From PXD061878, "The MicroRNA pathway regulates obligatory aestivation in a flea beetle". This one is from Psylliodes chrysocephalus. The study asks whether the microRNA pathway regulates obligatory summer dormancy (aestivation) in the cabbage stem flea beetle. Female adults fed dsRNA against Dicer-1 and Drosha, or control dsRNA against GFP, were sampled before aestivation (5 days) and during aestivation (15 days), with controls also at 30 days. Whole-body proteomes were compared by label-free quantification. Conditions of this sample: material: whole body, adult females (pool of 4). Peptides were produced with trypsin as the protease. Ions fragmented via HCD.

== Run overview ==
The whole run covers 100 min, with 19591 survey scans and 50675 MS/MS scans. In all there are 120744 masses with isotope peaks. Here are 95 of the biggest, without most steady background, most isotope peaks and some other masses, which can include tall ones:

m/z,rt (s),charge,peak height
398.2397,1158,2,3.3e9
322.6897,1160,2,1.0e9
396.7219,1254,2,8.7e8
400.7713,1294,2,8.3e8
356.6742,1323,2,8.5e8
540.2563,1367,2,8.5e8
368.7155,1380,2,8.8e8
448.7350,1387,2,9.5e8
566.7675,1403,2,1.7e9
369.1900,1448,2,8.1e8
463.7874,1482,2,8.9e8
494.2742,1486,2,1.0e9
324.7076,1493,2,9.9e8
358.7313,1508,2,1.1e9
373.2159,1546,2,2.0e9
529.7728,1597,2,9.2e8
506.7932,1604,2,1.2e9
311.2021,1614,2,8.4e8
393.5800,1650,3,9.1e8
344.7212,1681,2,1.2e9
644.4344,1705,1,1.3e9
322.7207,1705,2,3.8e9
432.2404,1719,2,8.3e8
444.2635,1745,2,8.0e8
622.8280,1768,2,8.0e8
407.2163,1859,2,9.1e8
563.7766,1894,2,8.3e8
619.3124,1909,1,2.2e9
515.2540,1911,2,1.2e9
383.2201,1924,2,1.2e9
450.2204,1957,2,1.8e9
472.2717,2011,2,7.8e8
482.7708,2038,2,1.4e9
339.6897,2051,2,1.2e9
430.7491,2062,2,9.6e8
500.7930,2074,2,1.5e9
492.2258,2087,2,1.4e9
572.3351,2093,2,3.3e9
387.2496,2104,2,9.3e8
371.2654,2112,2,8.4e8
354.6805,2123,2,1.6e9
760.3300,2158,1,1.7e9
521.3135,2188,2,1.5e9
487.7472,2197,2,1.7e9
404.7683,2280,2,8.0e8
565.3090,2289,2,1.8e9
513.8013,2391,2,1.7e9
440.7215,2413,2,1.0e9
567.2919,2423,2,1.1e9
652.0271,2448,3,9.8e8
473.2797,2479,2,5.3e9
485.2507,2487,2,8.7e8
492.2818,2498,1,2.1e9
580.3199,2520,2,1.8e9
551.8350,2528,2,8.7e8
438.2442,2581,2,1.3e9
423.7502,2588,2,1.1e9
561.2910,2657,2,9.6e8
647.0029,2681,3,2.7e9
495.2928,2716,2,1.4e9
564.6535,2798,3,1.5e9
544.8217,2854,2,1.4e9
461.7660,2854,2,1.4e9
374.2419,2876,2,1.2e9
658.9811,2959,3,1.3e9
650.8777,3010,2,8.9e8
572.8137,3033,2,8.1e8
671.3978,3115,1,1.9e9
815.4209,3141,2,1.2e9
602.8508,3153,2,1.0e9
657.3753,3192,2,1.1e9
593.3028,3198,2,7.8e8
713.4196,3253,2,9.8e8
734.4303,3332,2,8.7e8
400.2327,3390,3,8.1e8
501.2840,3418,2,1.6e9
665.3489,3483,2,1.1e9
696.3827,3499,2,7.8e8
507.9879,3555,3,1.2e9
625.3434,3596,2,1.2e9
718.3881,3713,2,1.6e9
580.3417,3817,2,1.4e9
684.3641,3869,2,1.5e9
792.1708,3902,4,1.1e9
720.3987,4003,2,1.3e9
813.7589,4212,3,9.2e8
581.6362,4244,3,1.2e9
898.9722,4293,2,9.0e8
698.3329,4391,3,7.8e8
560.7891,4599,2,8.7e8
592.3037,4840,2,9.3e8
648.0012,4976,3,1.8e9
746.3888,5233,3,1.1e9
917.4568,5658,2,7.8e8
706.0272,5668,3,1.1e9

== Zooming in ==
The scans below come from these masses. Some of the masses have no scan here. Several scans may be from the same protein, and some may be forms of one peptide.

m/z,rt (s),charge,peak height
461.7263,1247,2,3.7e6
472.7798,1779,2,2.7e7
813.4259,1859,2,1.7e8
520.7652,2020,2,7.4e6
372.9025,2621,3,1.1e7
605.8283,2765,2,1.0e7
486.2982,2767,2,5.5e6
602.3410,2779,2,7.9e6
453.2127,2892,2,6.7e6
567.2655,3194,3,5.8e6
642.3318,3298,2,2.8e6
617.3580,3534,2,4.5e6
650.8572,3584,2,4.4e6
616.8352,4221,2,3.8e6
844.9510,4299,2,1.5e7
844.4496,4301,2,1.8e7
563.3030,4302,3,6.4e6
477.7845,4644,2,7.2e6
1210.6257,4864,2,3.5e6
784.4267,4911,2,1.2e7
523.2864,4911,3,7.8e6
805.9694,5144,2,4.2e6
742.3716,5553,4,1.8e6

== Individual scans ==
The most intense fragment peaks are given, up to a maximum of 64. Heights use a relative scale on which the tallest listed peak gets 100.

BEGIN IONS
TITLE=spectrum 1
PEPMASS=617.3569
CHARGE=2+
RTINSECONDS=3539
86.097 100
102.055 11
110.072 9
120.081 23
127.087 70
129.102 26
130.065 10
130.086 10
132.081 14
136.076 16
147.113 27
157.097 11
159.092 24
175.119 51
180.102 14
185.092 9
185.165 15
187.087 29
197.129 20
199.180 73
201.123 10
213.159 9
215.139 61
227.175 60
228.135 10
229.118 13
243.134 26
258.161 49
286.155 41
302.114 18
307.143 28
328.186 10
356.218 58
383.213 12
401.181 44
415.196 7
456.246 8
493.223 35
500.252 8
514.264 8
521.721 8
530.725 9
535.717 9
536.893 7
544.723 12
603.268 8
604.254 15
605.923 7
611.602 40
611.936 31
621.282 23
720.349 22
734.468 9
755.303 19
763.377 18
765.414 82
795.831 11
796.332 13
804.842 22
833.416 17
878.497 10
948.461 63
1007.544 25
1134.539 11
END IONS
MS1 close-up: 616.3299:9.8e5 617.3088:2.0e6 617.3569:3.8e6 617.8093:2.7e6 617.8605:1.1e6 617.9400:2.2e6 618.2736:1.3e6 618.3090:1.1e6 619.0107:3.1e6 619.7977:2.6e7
Ion assignments: 147.113 = y1 +K, 765.414 = y7, 383.213 = y7++, 878.497 = y8 +I, 1007.544 = y9 +E, 227.175 = b2 +LL, 356.218 = b3 +E, 129.102 = y1-H2O, 130.086 = y1-NH3, 199.180 = a2, 86.097 = imm L/I, 102.055 = imm E, 120.081 = imm F
Proposed sequence: LLEIPFSSVTK
P(correct): 0.90
Also possible: none found
Protein: Sodium/potassium-transporting ATPase subunit alpha (PSYICH_LOCUS14818, A0A9P0GLR5)
Likely also present: VWDLVQWC(+57.02)K [z=2] - 286.155 = b2, 307.143 = y2, 401.181 = b3, 493.223 = y3, 514.264 = b4, 621.282 = y4, 720.349 = y5, 948.461 = y7, 1134.539 = y8

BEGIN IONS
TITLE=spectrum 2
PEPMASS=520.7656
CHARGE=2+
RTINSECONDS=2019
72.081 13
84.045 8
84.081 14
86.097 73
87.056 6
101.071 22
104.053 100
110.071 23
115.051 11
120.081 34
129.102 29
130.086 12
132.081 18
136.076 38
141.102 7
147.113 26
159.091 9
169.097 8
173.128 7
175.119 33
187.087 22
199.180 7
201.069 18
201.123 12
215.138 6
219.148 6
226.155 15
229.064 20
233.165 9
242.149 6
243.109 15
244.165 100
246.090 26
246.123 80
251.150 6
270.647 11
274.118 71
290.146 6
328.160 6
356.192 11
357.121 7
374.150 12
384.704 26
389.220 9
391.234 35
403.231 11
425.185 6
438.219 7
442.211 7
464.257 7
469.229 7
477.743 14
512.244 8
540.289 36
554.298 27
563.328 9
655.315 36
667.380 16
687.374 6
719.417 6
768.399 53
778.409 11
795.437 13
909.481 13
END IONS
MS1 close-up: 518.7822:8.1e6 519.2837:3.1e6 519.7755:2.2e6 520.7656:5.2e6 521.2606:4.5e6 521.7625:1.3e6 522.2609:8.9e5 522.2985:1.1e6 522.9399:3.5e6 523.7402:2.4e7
Ion assignments: 147.113 = y1 +K, 244.165 = y2 +P, 391.234 = y3 +F, 554.298 = y4 +Y, 667.380 = y5 +L, 795.437 = y6 +Q, 909.481 = y7 +N, 246.090 = b2 +MN, 374.150 = b3 +Q, 129.102 = y1-H2O, 130.086 = y1-NH3, 226.155 = y2-H2O, 778.409 = y6-NH3, 229.064 = b2-NH3, 357.121 = b3-NH3, 242.149 = int QL, 243.109 = int NQ, 356.192 = int NQL, 84.045 = imm Q-NH3, 84.081 = imm K-NH3, 86.097 = imm L/I, 87.056 = imm N, 101.071 = imm Q, 104.053 = imm M, 120.081 = imm F, 136.076 = imm Y
Proposed sequence: MNQLYFPK
P(correct): 0.99
Also possible: none found
Protein: 28S ribosomal protein S22, mitochondrial (PSYICH_LOCUS5914, A0A9P0CQP9)

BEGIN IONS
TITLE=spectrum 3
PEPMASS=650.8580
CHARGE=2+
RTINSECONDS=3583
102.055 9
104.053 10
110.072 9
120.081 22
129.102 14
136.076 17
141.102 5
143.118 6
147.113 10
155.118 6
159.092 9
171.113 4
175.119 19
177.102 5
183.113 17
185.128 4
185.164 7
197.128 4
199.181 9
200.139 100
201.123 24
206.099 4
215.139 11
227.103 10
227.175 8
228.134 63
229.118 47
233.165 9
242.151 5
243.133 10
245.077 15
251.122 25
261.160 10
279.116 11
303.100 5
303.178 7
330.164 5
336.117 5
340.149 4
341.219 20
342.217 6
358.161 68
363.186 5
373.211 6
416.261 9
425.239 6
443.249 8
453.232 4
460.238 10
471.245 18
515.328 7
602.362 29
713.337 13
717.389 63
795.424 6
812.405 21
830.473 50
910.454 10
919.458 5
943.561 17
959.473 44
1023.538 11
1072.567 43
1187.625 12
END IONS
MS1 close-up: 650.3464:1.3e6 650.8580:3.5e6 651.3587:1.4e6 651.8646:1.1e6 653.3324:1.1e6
Ion assignments: 175.119 = y1 +R, 303.178 = y2 +Q, 416.261 = y3 +L, 515.328 = y4 +V, 602.362 = y5 +S, 717.389 = y6 +D, 830.473 = y7 +I, 943.561 = y8 +L, 1187.625 = y10 +DE, 229.118 = b2 +ID, 358.161 = b3 +E, 471.245 = b4 +L, 340.149 = b3-H2O, 453.232 = b4-H2O, 201.123 = a2, 330.164 = a3, 443.249 = a4, 341.219 = int VLQ, 102.055 = imm E
Proposed sequence: IDELIDSVLQR
P(correct): 0.99
Also possible: none found
Protein: K Homology domain-containing protein (PSYICH_LOCUS3491, A0A9P0CEI0)

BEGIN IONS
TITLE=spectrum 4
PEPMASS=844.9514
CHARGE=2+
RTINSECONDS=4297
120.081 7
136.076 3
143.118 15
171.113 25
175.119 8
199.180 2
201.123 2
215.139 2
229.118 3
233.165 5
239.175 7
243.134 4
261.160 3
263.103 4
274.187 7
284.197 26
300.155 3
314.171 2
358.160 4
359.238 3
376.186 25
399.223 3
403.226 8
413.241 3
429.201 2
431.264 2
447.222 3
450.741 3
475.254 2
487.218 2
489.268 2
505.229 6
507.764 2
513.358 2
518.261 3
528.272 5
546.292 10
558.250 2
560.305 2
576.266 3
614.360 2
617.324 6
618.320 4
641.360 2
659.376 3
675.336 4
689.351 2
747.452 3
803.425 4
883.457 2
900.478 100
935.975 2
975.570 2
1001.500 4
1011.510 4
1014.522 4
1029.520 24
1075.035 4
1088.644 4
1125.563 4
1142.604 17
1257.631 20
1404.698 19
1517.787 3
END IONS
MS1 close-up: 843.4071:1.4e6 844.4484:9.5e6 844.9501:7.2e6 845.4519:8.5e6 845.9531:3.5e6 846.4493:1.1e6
Ion assignments: 175.119 = y1 +R, 274.187 = y2 +V, 403.226 = y3 +E, 518.261 = y4 +D, 617.324 = y5 +V, 803.425 = y7 +SV, 900.478 = y8 +P, 450.741 = y8++, 1029.520 = y9 +E, 1142.604 = y10 +L, 1257.631 = y11 +D, 1404.698 = y12 +F, 1517.787 = y13 +I, 171.113 = b2 +AV, 284.197 = b3 +I, 431.264 = b4 +F, 546.292 = b5 +D, 659.376 = b6 +L, 883.457 = y8-NH3, 1011.510 = y9-H2O, 641.360 = b6-H2O, 143.118 = a2, 201.123 = int DL-CO, 215.139 = int LE-CO, 229.118 = int DL, 233.165 = int IF-CO, 243.134 = int LE, 261.160 = int IF, 263.103 = int FD, 314.171 = int VVD, 358.160 = int DLE, 376.186 = int IFD, 475.254 = int VIFD, 489.268 = int IFDL, 505.229 = int FDLE, 120.081 = imm F
Proposed sequence: AVIFDLEPSVVDEVR picked at isotope +1
P(correct): 0.99
Also possible: none found
Protein: Tubulin alpha chain (PSYICH_LOCUS1692, A0A9P0G739)

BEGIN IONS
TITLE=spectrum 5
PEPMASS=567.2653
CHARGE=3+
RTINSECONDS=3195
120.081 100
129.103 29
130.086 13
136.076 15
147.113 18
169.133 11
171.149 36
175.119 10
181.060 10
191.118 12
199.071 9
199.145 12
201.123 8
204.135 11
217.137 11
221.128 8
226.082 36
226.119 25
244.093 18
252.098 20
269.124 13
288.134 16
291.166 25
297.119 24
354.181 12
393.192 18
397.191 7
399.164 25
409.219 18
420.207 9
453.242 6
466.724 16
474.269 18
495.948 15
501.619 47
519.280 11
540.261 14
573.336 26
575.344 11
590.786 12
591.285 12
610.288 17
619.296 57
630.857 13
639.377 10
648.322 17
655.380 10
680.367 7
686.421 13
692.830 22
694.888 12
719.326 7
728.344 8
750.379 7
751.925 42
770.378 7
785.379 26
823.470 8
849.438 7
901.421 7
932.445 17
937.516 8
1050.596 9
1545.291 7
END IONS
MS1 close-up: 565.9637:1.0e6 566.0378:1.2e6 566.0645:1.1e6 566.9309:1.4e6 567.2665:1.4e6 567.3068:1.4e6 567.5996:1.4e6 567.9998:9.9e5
Ion assignments: 147.113 = y1 +K, 204.135 = y2 +G, 291.166 = y3 +S, 420.207 = y4 +E, 519.280 = y5 +V, 648.322 = y6 +E, 785.379 = y7 +H, 393.192 = y7++, 932.445 = y8 +F, 466.724 = y8++, 540.261 = y9++ +F, 590.786 = y10++ +T, 619.296 = y11++ +G, 692.830 = y12++ +F, 728.344 = y13++ +A, 244.093 = b2 +EN, 129.103 = y1-H2O, 130.086 = y1-NH3, 610.288 = y11-H2O++, 226.082 = b2-H2O, 297.119 = b3-H2O, 120.081 = imm F, 591.285 = y10++ iso1
Proposed sequence: ENAFGTFFHEVESGK picked at isotope +1
P(correct): 0.99
Also possible: none found
Protein: Tubulin alpha chain (PSYICH_LOCUS1692, A0A9P0G739)

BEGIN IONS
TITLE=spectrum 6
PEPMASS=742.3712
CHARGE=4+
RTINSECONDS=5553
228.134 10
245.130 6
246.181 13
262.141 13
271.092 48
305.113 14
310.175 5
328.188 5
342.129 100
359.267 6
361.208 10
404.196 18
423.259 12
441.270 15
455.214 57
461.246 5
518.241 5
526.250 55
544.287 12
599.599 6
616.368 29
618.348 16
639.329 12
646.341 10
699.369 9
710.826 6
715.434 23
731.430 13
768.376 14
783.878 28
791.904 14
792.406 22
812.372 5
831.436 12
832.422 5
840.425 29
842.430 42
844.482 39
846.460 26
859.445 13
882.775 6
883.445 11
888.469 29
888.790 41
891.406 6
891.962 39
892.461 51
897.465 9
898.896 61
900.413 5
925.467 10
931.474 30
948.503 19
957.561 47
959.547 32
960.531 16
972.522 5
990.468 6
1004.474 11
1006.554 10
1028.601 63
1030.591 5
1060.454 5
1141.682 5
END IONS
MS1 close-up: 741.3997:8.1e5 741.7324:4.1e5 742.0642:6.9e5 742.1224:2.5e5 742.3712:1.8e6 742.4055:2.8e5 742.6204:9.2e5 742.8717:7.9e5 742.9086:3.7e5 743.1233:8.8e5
Ion assignments: no ion series assigned
Proposed sequence: unassigned

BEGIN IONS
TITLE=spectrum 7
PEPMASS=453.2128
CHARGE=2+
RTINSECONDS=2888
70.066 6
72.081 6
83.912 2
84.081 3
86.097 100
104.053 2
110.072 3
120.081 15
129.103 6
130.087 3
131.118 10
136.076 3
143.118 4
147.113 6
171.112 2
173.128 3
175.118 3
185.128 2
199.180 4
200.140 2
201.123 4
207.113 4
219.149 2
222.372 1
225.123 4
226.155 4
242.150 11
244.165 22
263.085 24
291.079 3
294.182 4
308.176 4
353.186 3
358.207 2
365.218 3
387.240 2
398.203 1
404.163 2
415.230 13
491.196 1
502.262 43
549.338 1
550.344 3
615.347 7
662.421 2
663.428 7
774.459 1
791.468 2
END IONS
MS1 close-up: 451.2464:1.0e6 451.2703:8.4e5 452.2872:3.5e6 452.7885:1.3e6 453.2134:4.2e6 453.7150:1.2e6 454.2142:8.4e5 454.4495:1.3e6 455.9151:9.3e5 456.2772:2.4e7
Ion assignments: 147.113 = y1 +K, 244.165 = y2 +P, 358.207 = y3 +N, 415.230 = y4 +G, 502.262 = y5 +S, 615.347 = y6 +L, 308.176 = y6++, 291.079 = b2 +C(+39.99)F, 404.163 = b3 +L, 491.196 = b4 +S, 129.103 = y1-H2O, 130.087 = y1-NH3, 226.155 = y2-H2O, 398.203 = y4-NH3, 263.085 = a2, 173.128 = int LS-CO, 201.123 = int LS, 70.066 = imm P, 84.081 = imm K-NH3, 86.097 = imm L/I, 120.081 = imm F
Proposed sequence: C(+39.99)FLSGNPK
P(correct): 0.75
Also possible: none found
Protein: K Homology domain-containing protein (PSYICH_LOCUS3491, A0A9P0CEI0), if the peptide is right

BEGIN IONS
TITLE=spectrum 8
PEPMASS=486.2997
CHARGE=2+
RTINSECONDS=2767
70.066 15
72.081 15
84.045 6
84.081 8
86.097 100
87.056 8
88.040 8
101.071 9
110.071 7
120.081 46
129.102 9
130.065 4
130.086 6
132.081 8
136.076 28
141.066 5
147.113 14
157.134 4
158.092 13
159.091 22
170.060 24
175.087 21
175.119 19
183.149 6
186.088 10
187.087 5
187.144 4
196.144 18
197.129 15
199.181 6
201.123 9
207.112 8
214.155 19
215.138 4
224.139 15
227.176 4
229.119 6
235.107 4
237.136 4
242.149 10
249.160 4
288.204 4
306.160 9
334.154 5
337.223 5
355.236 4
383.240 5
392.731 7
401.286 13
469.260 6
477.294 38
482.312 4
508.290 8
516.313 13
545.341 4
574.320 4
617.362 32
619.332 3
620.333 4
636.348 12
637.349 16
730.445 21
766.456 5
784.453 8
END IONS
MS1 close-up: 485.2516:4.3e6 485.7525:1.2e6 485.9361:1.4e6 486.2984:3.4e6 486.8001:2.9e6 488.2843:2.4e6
Ion assignments: 175.119 = y1 +R, 288.204 = y2 +I, 401.286 = y3 +I, 516.313 = y4 +D, 617.362 = y5 +T, 730.445 = y6 +I, 242.149 = b2 +QL, 355.236 = b3 +I, 158.092 = y1-NH3, 224.139 = b2-H2O, 337.223 = b3-H2O, 101.071 = a1, 214.155 = a2, 477.294 = prec-H2O++, 187.144 = int IT-CO, 197.129 = int IT-H2O, 199.181 = int LI-CO, 201.123 = int DI-CO, 215.138 = int IT, 227.176 = int LI, 229.119 = int DI, 84.045 = imm Q-NH3, 86.097 = imm L/I, 88.040 = imm D
Proposed sequence: QLITDIIR
P(correct): 0.99
Also possible: none found
Protein: K Homology domain-containing protein (PSYICH_LOCUS3491, A0A9P0CEI0)

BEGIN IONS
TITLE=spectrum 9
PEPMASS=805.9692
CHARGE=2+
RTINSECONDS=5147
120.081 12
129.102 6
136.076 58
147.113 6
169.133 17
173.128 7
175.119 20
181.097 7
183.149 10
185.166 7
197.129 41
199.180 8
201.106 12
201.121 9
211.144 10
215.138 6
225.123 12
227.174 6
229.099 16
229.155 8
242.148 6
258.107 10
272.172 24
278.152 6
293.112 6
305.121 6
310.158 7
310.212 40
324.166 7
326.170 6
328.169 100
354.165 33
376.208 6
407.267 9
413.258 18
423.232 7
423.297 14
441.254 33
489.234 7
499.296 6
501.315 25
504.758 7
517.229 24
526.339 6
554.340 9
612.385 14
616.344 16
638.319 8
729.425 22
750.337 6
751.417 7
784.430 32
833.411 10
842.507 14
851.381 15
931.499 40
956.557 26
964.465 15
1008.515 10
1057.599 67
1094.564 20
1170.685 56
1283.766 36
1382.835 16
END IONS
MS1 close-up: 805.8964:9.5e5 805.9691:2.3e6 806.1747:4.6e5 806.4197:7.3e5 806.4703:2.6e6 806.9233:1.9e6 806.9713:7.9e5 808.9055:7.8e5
Ion assignments: 175.119 = y1 +R, 501.315 = y4 +NLV, 616.344 = y5 +D, 729.425 = y6 +I, 842.507 = y7 +L, 956.557 = y8 +N, 1057.599 = y9 +T, 1170.685 = y10 +L, 1283.766 = y11 +I, 1382.835 = y12 +V, 229.099 = b2 +MP, 328.169 = b3 +V, 441.254 = b4 +I, 554.340 = b5 +L, 310.158 = b3-H2O, 751.417 = b7-H2O, 201.106 = a2, 413.258 = a4, 526.339 = a5, 169.133 = int PV-CO, 197.129 = int PV, 199.180 = int IL-CO, 215.138 = int LT, 227.174 = int IL, 310.212 = int PVI, 423.297 = int PVIL
Proposed sequence: MPVILTNLIDNLVR
P(correct): 0.99
Also possible: none found
Protein: Sugar phosphate phosphatase (PSYICH_LOCUS1359, A0A9P0CFI6)

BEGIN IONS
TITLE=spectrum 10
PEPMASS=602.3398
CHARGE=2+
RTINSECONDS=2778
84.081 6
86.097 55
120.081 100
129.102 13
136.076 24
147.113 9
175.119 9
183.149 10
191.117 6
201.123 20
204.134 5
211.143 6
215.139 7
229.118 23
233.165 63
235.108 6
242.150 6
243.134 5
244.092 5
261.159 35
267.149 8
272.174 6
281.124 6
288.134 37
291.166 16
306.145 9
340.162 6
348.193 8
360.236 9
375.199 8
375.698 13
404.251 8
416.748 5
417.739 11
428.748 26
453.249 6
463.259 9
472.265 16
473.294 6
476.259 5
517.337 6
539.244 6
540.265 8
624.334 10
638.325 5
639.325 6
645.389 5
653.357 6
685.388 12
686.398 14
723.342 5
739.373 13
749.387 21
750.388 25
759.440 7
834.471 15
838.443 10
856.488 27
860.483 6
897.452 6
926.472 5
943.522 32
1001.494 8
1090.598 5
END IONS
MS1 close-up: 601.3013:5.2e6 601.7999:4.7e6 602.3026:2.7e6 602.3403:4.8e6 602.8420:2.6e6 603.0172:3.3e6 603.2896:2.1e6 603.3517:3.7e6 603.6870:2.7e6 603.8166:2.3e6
Ion assignments: 147.113 = y1 +K, 204.134 = y2 +G, 291.166 = y3 +S, 404.251 = y4 +I, 517.337 = y5 +L, 645.389 = y6 +Q, 759.440 = y7 +N, 856.488 = y8 +P, 428.748 = y8++, 943.522 = y9 +S, 472.265 = y9++, 1090.598 = y10 +F, 261.159 = b2 +LF, 348.193 = b3 +S, 129.102 = y1-H2O, 463.259 = y9-H2O++, 233.165 = a2, 201.123 = int IS, 235.108 = int FS, 242.150 = int QL, 340.162 = int PNQ, 453.249 = int PNQL, 84.081 = imm K-NH3, 86.097 = imm L/I, 120.081 = imm F
Proposed sequence: LFSPNQLISGK
P(correct): 0.99
Also possible: none found
Protein: Tubulin alpha chain (PSYICH_LOCUS1692, A0A9P0G739)

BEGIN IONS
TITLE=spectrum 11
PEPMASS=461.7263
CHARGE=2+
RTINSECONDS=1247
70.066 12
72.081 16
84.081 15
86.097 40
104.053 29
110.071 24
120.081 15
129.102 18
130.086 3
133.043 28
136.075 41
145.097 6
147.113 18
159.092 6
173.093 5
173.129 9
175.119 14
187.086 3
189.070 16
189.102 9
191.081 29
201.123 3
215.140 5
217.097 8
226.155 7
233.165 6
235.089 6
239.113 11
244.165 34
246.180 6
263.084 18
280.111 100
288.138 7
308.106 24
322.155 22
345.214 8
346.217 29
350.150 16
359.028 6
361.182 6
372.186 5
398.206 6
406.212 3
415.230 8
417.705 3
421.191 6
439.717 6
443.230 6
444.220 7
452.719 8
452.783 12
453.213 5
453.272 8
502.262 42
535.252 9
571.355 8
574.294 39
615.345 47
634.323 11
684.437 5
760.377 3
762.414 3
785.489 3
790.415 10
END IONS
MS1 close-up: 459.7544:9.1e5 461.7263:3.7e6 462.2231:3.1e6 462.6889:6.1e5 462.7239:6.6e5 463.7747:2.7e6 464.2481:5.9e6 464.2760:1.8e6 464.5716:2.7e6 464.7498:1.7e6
Ion assignments: 147.113 = y1 +K, 244.165 = y2 +P, 415.230 = y4 +GN, 502.262 = y5 +S, 615.345 = y6 +L, 762.414 = y7 +F, 308.106 = b2 +C(+57.02)F, 421.191 = b3 +L, 129.102 = y1-H2O, 130.086 = y1-NH3, 226.155 = y2-H2O, 398.206 = y4-NH3, 133.043 = a1, 280.111 = a2, 452.719 = prec-H2O++, 453.213 = prec-NH3++, 173.129 = int LS-CO, 201.123 = int LS, 372.186 = int LSGN, 70.066 = imm P, 84.081 = imm K-NH3, 86.097 = imm L/I, 120.081 = imm F
Proposed sequence: C(+57.02)FLSGNPK
P(correct): 0.99
Also possible: none found
Protein: K Homology domain-containing protein (PSYICH_LOCUS3491, A0A9P0CEI0)
Likely also present: MGVVEC(+57.02)VK [z=2] - 189.070 = b2, 246.180 = y2, 288.138 = b3, 406.212 = y3, 535.252 = y4, 634.323 = y5, 790.415 = y7

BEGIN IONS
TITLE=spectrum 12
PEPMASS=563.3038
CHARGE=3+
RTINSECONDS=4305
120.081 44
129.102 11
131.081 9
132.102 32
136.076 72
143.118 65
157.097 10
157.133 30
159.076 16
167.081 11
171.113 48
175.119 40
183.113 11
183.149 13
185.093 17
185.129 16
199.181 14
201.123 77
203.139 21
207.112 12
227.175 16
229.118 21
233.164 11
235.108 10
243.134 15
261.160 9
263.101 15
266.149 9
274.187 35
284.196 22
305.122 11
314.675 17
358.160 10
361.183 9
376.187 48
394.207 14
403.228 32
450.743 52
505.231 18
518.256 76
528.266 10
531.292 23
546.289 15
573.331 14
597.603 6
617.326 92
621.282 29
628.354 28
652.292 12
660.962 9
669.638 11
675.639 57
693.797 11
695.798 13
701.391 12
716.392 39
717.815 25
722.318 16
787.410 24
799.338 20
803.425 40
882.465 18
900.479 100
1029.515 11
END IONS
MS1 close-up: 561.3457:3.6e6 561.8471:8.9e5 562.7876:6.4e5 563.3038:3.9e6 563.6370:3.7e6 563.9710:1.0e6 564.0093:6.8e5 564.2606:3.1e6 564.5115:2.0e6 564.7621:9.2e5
Ion assignments: 175.119 = y1 +R, 274.187 = y2 +V, 403.228 = y3 +E, 518.256 = y4 +D, 617.326 = y5 +V, 716.392 = y6 +V, 803.425 = y7 +S, 900.479 = y8 +P, 450.743 = y8++, 1029.515 = y9 +E, 171.113 = b2 +AV, 284.196 = b3 +I, 546.289 = b5 +FD, 882.465 = y8-H2O, 143.118 = a2, 157.097 = int PS-CO, 167.081 = int PS-H2O, 185.093 = int PS, 201.123 = int DL-CO, 229.118 = int DL, 233.164 = int IF-CO, 235.108 = int FD-CO, 243.134 = int LE, 261.160 = int IF, 263.101 = int FD, 358.160 = int DLE, 376.187 = int IFD, 505.231 = int FDLE, 120.081 = imm F
Proposed sequence: AVIFDLEPSVVDEVR
P(correct): 0.99
Also possible: none found
Protein: Tubulin alpha chain (PSYICH_LOCUS1692, A0A9P0G739)

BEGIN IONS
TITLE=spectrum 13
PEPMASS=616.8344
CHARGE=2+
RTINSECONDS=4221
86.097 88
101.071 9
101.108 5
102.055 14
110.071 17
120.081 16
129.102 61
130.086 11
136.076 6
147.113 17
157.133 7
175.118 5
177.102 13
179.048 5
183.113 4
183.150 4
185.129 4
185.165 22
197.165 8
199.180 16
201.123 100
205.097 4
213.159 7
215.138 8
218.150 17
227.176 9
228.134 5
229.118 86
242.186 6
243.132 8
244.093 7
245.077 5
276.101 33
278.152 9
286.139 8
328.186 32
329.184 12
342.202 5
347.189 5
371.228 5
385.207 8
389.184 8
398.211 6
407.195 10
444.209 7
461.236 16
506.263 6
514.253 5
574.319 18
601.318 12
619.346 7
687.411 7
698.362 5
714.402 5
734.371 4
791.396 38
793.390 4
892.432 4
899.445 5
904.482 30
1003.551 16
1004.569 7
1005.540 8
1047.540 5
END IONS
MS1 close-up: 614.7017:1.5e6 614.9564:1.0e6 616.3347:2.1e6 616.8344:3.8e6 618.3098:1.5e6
Ion assignments: 147.113 = y1 +K, 278.152 = y2 +M, 407.195 = y3 +E, 506.263 = y4 +V, 619.346 = y5 +L, 734.371 = y6 +D, 791.396 = y7 +G, 904.482 = y8 +I, 1003.551 = y9 +V, 229.118 = b2 +DI, 328.186 = b3 +V, 129.102 = y1-H2O, 130.086 = y1-NH3, 389.184 = y3-H2O, 201.123 = a2, 185.165 = int IV-CO, 213.159 = int IV, 286.139 = int IGD, 342.202 = int LVE, 385.207 = int VIGD, 86.097 = imm L/I, 101.108 = imm K, 102.055 = imm E
Proposed sequence: DIVIGDLVEMK picked at isotope +1
P(correct): 0.99
Also possible: none found
Protein: Sodium/potassium-transporting ATPase subunit alpha (PSYICH_LOCUS14818, A0A9P0GLR5)

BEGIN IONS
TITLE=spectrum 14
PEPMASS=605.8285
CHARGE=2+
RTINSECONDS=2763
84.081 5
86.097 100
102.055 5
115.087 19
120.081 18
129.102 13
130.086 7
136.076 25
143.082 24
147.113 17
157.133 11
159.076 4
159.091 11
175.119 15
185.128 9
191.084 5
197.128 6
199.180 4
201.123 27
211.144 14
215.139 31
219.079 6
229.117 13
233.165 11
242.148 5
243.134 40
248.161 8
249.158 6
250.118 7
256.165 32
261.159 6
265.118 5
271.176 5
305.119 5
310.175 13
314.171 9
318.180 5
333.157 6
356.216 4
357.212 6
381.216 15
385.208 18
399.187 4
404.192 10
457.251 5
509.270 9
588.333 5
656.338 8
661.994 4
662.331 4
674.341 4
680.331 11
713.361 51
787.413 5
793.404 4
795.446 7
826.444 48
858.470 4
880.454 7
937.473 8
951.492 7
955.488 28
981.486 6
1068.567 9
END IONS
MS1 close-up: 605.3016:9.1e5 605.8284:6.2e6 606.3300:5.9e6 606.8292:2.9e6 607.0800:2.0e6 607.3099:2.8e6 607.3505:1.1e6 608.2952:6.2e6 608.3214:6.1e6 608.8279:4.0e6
Ion assignments: 147.113 = y1 +K, 310.175 = y2 +Y, 381.216 = y3 +A, 509.270 = y4 +Q, 656.338 = y5 +F, 713.361 = y6 +G, 826.444 = y7 +L, 955.488 = y8 +E, 1068.567 = y9 +L, 143.082 = b2 +AA, 256.165 = b3 +L, 385.208 = b4 +E, 129.102 = y1-H2O, 130.086 = y1-NH3, 937.473 = y8-H2O, 115.087 = a2, 357.212 = a4, 157.133 = int AL-CO, 185.128 = int AL, 215.139 = int LE-CO, 243.134 = int LE, 314.171 = int ALE, 318.180 = int LGF, 333.157 = int GFQ, 356.216 = int LEL, 404.192 = int GFQA, 84.081 = imm K-NH3, 86.097 = imm L/I, 102.055 = imm E, 120.081 = imm F, 136.076 = imm Y
Proposed sequence: AALELGFQAYK
P(correct): 0.99
Also possible: none found
Protein: 28S ribosomal protein S22, mitochondrial (PSYICH_LOCUS5914, A0A9P0CQP9)

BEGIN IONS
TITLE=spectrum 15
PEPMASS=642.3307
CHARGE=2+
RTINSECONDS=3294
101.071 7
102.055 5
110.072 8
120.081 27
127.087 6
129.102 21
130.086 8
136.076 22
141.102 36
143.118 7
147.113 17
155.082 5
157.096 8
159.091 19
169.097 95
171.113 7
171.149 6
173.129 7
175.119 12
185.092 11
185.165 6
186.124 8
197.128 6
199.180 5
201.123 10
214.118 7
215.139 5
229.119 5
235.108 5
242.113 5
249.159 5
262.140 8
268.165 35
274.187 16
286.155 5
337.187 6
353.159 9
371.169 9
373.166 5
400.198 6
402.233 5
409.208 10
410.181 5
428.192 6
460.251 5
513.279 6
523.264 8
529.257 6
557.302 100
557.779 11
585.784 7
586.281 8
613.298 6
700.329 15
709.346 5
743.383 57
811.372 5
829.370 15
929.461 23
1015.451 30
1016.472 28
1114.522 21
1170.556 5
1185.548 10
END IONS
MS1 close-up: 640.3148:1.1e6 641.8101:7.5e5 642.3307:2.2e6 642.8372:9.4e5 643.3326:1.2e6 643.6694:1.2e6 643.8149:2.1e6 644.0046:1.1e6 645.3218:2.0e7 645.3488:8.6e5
Ion assignments: 175.119 = y1 +R, 274.187 = y2 +V, 460.251 = y4 +GE, 557.302 = y5 +P, 743.383 = y6 +W, 929.461 = y7 +W, 585.784 = y10++ +GPS, 171.113 = b2 +LG, 268.165 = b3 +P, 337.187 = b4-H2O, 523.264 = b5-H2O, 709.346 = b6-H2O, 143.118 = a2, 242.113 = int GPS, 353.159 = int PSW-H2O, 371.169 = int PSW, 428.192 = int GPSW, 102.055 = imm E, 159.091 = imm W, 586.281 = y10++ iso1
Proposed sequence: LGPSWWPGEVR
P(correct): 0.99
Also possible: none found
Protein: PWWP domain-containing protein (PSYICH_LOCUS13675, A0A9P0GGL4)

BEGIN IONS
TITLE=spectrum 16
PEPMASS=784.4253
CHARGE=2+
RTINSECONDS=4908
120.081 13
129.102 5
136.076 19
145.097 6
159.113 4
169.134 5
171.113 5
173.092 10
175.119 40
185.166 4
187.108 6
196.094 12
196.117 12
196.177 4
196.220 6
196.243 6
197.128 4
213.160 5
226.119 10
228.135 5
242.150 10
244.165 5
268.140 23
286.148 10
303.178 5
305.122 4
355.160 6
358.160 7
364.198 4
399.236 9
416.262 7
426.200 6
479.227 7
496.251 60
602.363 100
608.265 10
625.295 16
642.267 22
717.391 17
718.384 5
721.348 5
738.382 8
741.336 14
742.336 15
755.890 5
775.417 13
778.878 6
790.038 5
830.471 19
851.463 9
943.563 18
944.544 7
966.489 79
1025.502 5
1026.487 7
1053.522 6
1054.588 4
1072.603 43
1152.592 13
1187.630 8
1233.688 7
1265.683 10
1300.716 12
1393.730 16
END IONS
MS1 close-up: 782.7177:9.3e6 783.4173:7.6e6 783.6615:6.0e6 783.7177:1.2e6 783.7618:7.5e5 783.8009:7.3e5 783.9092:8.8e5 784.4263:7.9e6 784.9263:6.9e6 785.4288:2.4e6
Against scan 3, this peptide measures about 267.13 Da heavier. Shared peaks include that scan's y1, y2, y3, y5, y6, y7, y8 and y10. Moved by the same mass: scan 3's b2 to 496.251 (b4 here), b3 to 625.295 (b5 here), b4 to 738.382 (b6 here).
Ion assignments: 175.119 = y1 +R, 303.178 = y2 +Q, 416.262 = y3 +L, 602.363 = y5 +SV, 717.391 = y6 +D, 830.471 = y7 +I, 943.563 = y8 +L, 1072.603 = y9 +E, 1187.630 = y10 +D, 1300.716 = y11 +I, 268.140 = b2 +(-17.03)-QR, 496.251 = b4 +ID, 625.295 = b5 +E, 738.382 = b6 +L, 851.463 = b7 +I, 966.489 = b8 +D, 1053.522 = b9 +S, 1152.592 = b10 +V, 1265.683 = b11 +L, 1393.730 = b12 +Q, 286.148 = y2-NH3, 399.236 = y3-NH3, 1054.588 = y9-H2O, 364.198 = b3-NH3, 479.227 = b4-NH3, 608.265 = b5-NH3, 721.348 = b6-NH3, 775.417 = prec-H2O++, 159.113 = int SV-CO, 185.166 = int VL-CO, 187.108 = int SV, 213.160 = int VL, 242.150 = int LQ, 358.160 = int IDE
Proposed sequence: (-17.03)-QRIDELIDSVLQR
P(correct): 0.99
Also possible: none found
Protein: K Homology domain-containing protein (PSYICH_LOCUS3491, A0A9P0CEI0)

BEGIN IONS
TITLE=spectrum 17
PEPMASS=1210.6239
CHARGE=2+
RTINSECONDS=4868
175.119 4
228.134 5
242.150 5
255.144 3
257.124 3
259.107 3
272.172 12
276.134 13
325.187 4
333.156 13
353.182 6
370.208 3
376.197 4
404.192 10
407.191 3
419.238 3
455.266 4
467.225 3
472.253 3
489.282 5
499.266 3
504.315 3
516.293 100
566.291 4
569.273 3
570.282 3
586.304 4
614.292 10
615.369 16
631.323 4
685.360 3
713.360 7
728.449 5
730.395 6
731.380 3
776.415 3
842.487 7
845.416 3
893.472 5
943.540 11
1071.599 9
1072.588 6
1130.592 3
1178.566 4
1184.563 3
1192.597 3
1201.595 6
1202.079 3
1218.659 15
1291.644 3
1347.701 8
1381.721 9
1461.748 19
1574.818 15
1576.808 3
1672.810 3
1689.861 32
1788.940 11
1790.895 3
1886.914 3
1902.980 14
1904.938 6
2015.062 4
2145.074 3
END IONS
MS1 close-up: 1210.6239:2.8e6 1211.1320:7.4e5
Ion assignments: 175.119 = y1 +R, 272.172 = y2 +P, 419.238 = y3 +F, 516.293 = y4 +P, 615.369 = y5 +V, 728.449 = y6 +L, 842.487 = y7 +N, 943.540 = y8 +T, 1071.599 = y9 +Q, 1218.659 = y10 +F, 1347.701 = y11 +E, 1461.748 = y12 +N, 731.380 = y12++, 1574.818 = y13 +L, 1689.861 = y14 +D, 1788.940 = y15 +V, 1902.980 = y16 +N, 276.134 = b2 +FQ, 333.156 = b3 +G, 404.192 = b4 +A, 631.323 = b6 +LN, 730.395 = b7 +V, 845.416 = b8 +D, 1201.595 = b11 +LNE, 255.144 = y2-NH3, 1672.810 = y14-NH3, 259.107 = b2-NH3, 499.266 = b5-H2O, 614.292 = b6-NH3, 713.360 = b7-NH3, 1184.563 = b11-NH3, 1886.914 = b17-NH3, 376.197 = a4, 228.134 = int LN, 242.150 = int GAL, 257.124 = int QGA, 370.208 = int QGAL
Proposed sequence: FQGALNVDLNEFQTNLVPFPR picked at isotope +1
P(correct): 0.99
Also possible: none found
Protein: Tubulin alpha chain (PSYICH_LOCUS1692, A0A9P0G739)

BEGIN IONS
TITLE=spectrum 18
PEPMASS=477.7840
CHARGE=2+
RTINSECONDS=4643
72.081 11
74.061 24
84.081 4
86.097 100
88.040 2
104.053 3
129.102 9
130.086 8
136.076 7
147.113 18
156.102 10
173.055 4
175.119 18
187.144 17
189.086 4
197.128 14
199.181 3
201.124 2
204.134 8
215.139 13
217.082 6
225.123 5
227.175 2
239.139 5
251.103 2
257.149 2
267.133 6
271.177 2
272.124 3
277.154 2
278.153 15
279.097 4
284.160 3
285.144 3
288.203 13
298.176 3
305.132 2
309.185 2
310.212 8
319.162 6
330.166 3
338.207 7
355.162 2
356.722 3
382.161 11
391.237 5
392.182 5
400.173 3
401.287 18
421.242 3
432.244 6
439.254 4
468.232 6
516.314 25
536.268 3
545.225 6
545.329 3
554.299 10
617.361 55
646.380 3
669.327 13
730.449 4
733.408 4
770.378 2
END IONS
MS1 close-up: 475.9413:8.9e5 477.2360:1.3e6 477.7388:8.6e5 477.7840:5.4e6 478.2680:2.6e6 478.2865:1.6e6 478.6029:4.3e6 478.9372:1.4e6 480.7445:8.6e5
Compared with scan 8, this peptide measures about 17.03 Da lighter. The peaks in common include scan 8's y1, y2, y3, y4, y5 and y6. Moved by the same mass: that scan's b2 to 225.123, b3 to 338.207.
Ion assignments: 175.119 = y1 +R, 288.203 = y2 +I, 401.287 = y3 +I, 516.314 = y4 +D, 617.361 = y5 +T, 309.185 = y5++, 730.449 = y6 +I, 225.123 = b2 +(-17.03)-QL, 338.207 = b3 +I, 439.254 = b4 +T, 271.177 = y2-NH3, 356.722 = y6-H2O++, 421.242 = b4-H2O, 536.268 = b5-H2O, 197.128 = a2, 310.212 = a3, 187.144 = int IT-CO, 189.086 = int TD-CO, 199.181 = int LI-CO, 215.139 = int IT, 217.082 = int TD, 227.175 = int LI, 330.166 = int ITD, 74.061 = imm T, 86.097 = imm L/I, 88.040 = imm D
Proposed sequence: (-17.03)-QLITDIIR
P(correct): 0.99
Also possible: none found
Protein: K Homology domain-containing protein (PSYICH_LOCUS3491, A0A9P0CEI0)

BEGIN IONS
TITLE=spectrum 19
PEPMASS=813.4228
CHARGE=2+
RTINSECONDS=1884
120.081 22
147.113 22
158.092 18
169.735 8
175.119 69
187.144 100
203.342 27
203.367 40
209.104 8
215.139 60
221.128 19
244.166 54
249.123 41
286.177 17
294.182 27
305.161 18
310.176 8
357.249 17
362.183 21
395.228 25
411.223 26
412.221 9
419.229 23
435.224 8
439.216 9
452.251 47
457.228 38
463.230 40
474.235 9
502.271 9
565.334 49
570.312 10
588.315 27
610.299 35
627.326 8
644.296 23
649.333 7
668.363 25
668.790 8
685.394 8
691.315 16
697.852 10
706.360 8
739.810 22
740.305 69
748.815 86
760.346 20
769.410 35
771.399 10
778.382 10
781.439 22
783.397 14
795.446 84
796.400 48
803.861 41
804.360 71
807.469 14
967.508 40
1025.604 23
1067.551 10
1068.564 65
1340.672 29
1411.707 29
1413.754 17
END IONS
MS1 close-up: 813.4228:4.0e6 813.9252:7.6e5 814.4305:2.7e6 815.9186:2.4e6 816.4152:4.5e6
Ion assignments: 147.113 = y1 +K, 310.176 = y2 +Y, 411.223 = y3 +T, 668.363 = y6 +SAV, 781.439 = y7 +I, 967.508 = y9 +GE, 1068.564 = y10 +T, 1340.672 = y13 +GSQ, 1411.707 = y14 +A, 706.360 = y14++, 215.139 = b2 +TI, 286.177 = b3 +A, 412.221 = b5-H2O, 187.144 = a2, 435.224 = int AVTY
Proposed sequence: TIAGSQTGEISAVTYK
P(correct): 0.99
Also possible: none found
Protein: endo-polygalacturonase (PSYICH_LOCUS191, A0A9P0CG03)

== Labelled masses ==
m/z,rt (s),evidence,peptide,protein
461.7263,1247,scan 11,C(+57.02)FLSGNPK,K Homology domain-containing protein (A0A9P0CEI0)
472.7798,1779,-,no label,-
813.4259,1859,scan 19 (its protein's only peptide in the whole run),TIAGSQTGEISAVTYK,endo-polygalacturonase (A0A9P0CG03) (rests on one peptide)
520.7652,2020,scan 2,MNQLYFPK,"28S ribosomal protein S22, mitochondrial (A0A9P0CQP9)"
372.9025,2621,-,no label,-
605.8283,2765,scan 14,AALELGFQAYK,"28S ribosomal protein S22, mitochondrial (A0A9P0CQP9)"
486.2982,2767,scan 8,QLITDIIR,K Homology domain-containing protein (A0A9P0CEI0)
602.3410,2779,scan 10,LFSPNQLISGK,Tubulin alpha chain (A0A9P0G739)
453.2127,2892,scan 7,C(+39.99)FLSGNPK (uncertain),"K Homology domain-containing protein (A0A9P0CEI0), if the peptide is right"
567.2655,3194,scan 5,ENAFGTFFHEVESGK picked at isotope +1,Tubulin alpha chain (A0A9P0G739)
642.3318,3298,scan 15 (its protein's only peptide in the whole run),LGPSWWPGEVR,PWWP domain-containing protein (A0A9P0GGL4) (rests on one peptide)
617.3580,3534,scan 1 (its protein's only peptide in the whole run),LLEIPFSSVTK,Sodium/potassium-transporting ATPase subunit alpha (A0A9P0GLR5) (rests on one peptide)
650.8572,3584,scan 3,IDELIDSVLQR,K Homology domain-containing protein (A0A9P0CEI0)
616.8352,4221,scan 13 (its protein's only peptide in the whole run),DIVIGDLVEMK picked at isotope +1,Sodium/potassium-transporting ATPase subunit alpha (A0A9P0GLR5) (rests on one peptide)
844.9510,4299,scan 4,AVIFDLEPSVVDEVR picked at isotope +1,Tubulin alpha chain (A0A9P0G739)
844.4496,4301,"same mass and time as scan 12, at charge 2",AVIFDLEPSVVDEVR,Tubulin alpha chain (A0A9P0G739)
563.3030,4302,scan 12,AVIFDLEPSVVDEVR,Tubulin alpha chain (A0A9P0G739)
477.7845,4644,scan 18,(-17.03)-QLITDIIR,K Homology domain-containing protein (A0A9P0CEI0)
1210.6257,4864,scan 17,FQGALNVDLNEFQTNLVPFPR picked at isotope +1,Tubulin alpha chain (A0A9P0G739)
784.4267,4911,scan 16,(-17.03)-QRIDELIDSVLQR,K Homology domain-containing protein (A0A9P0CEI0)
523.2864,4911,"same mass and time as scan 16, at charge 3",(-17.03)-QRIDELIDSVLQR,K Homology domain-containing protein (A0A9P0CEI0)
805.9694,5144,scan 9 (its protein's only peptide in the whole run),MPVILTNLIDNLVR,Sugar phosphate phosphatase (A0A9P0CFI6) (rests on one peptide)
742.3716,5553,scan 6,no label,-

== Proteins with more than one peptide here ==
- Scans 1 and 13: 2 peptides of Sodium/potassium-transporting ATPase subunit alpha (PSYICH_LOCUS14818, A0A9P0GLR5). These scans cover residues 38-48 and 333-343 of its 872 residues.
- Scans 2 and 14: 2 peptides of 28S ribosomal protein S22, mitochondrial (PSYICH_LOCUS5914, A0A9P0CQP9). These scans cover residues 176-183 and 317-327 of its 347 residues.
- Scans 3, 8, 11, 16 and 18: 4 peptides of K Homology domain-containing protein (PSYICH_LOCUS3491, A0A9P0CEI0). These scans cover residues 154-161, 374-381 and 388-400 of its 789 residues. Scan 7 may belong here too.
- Scans 4, 5, 10, 12 and 17: 4 peptides of Tubulin alpha chain (PSYICH_LOCUS1692, A0A9P0G739). These scans cover residues 42-56, 61-75, 82-92 and 240-260 of its 439 residues.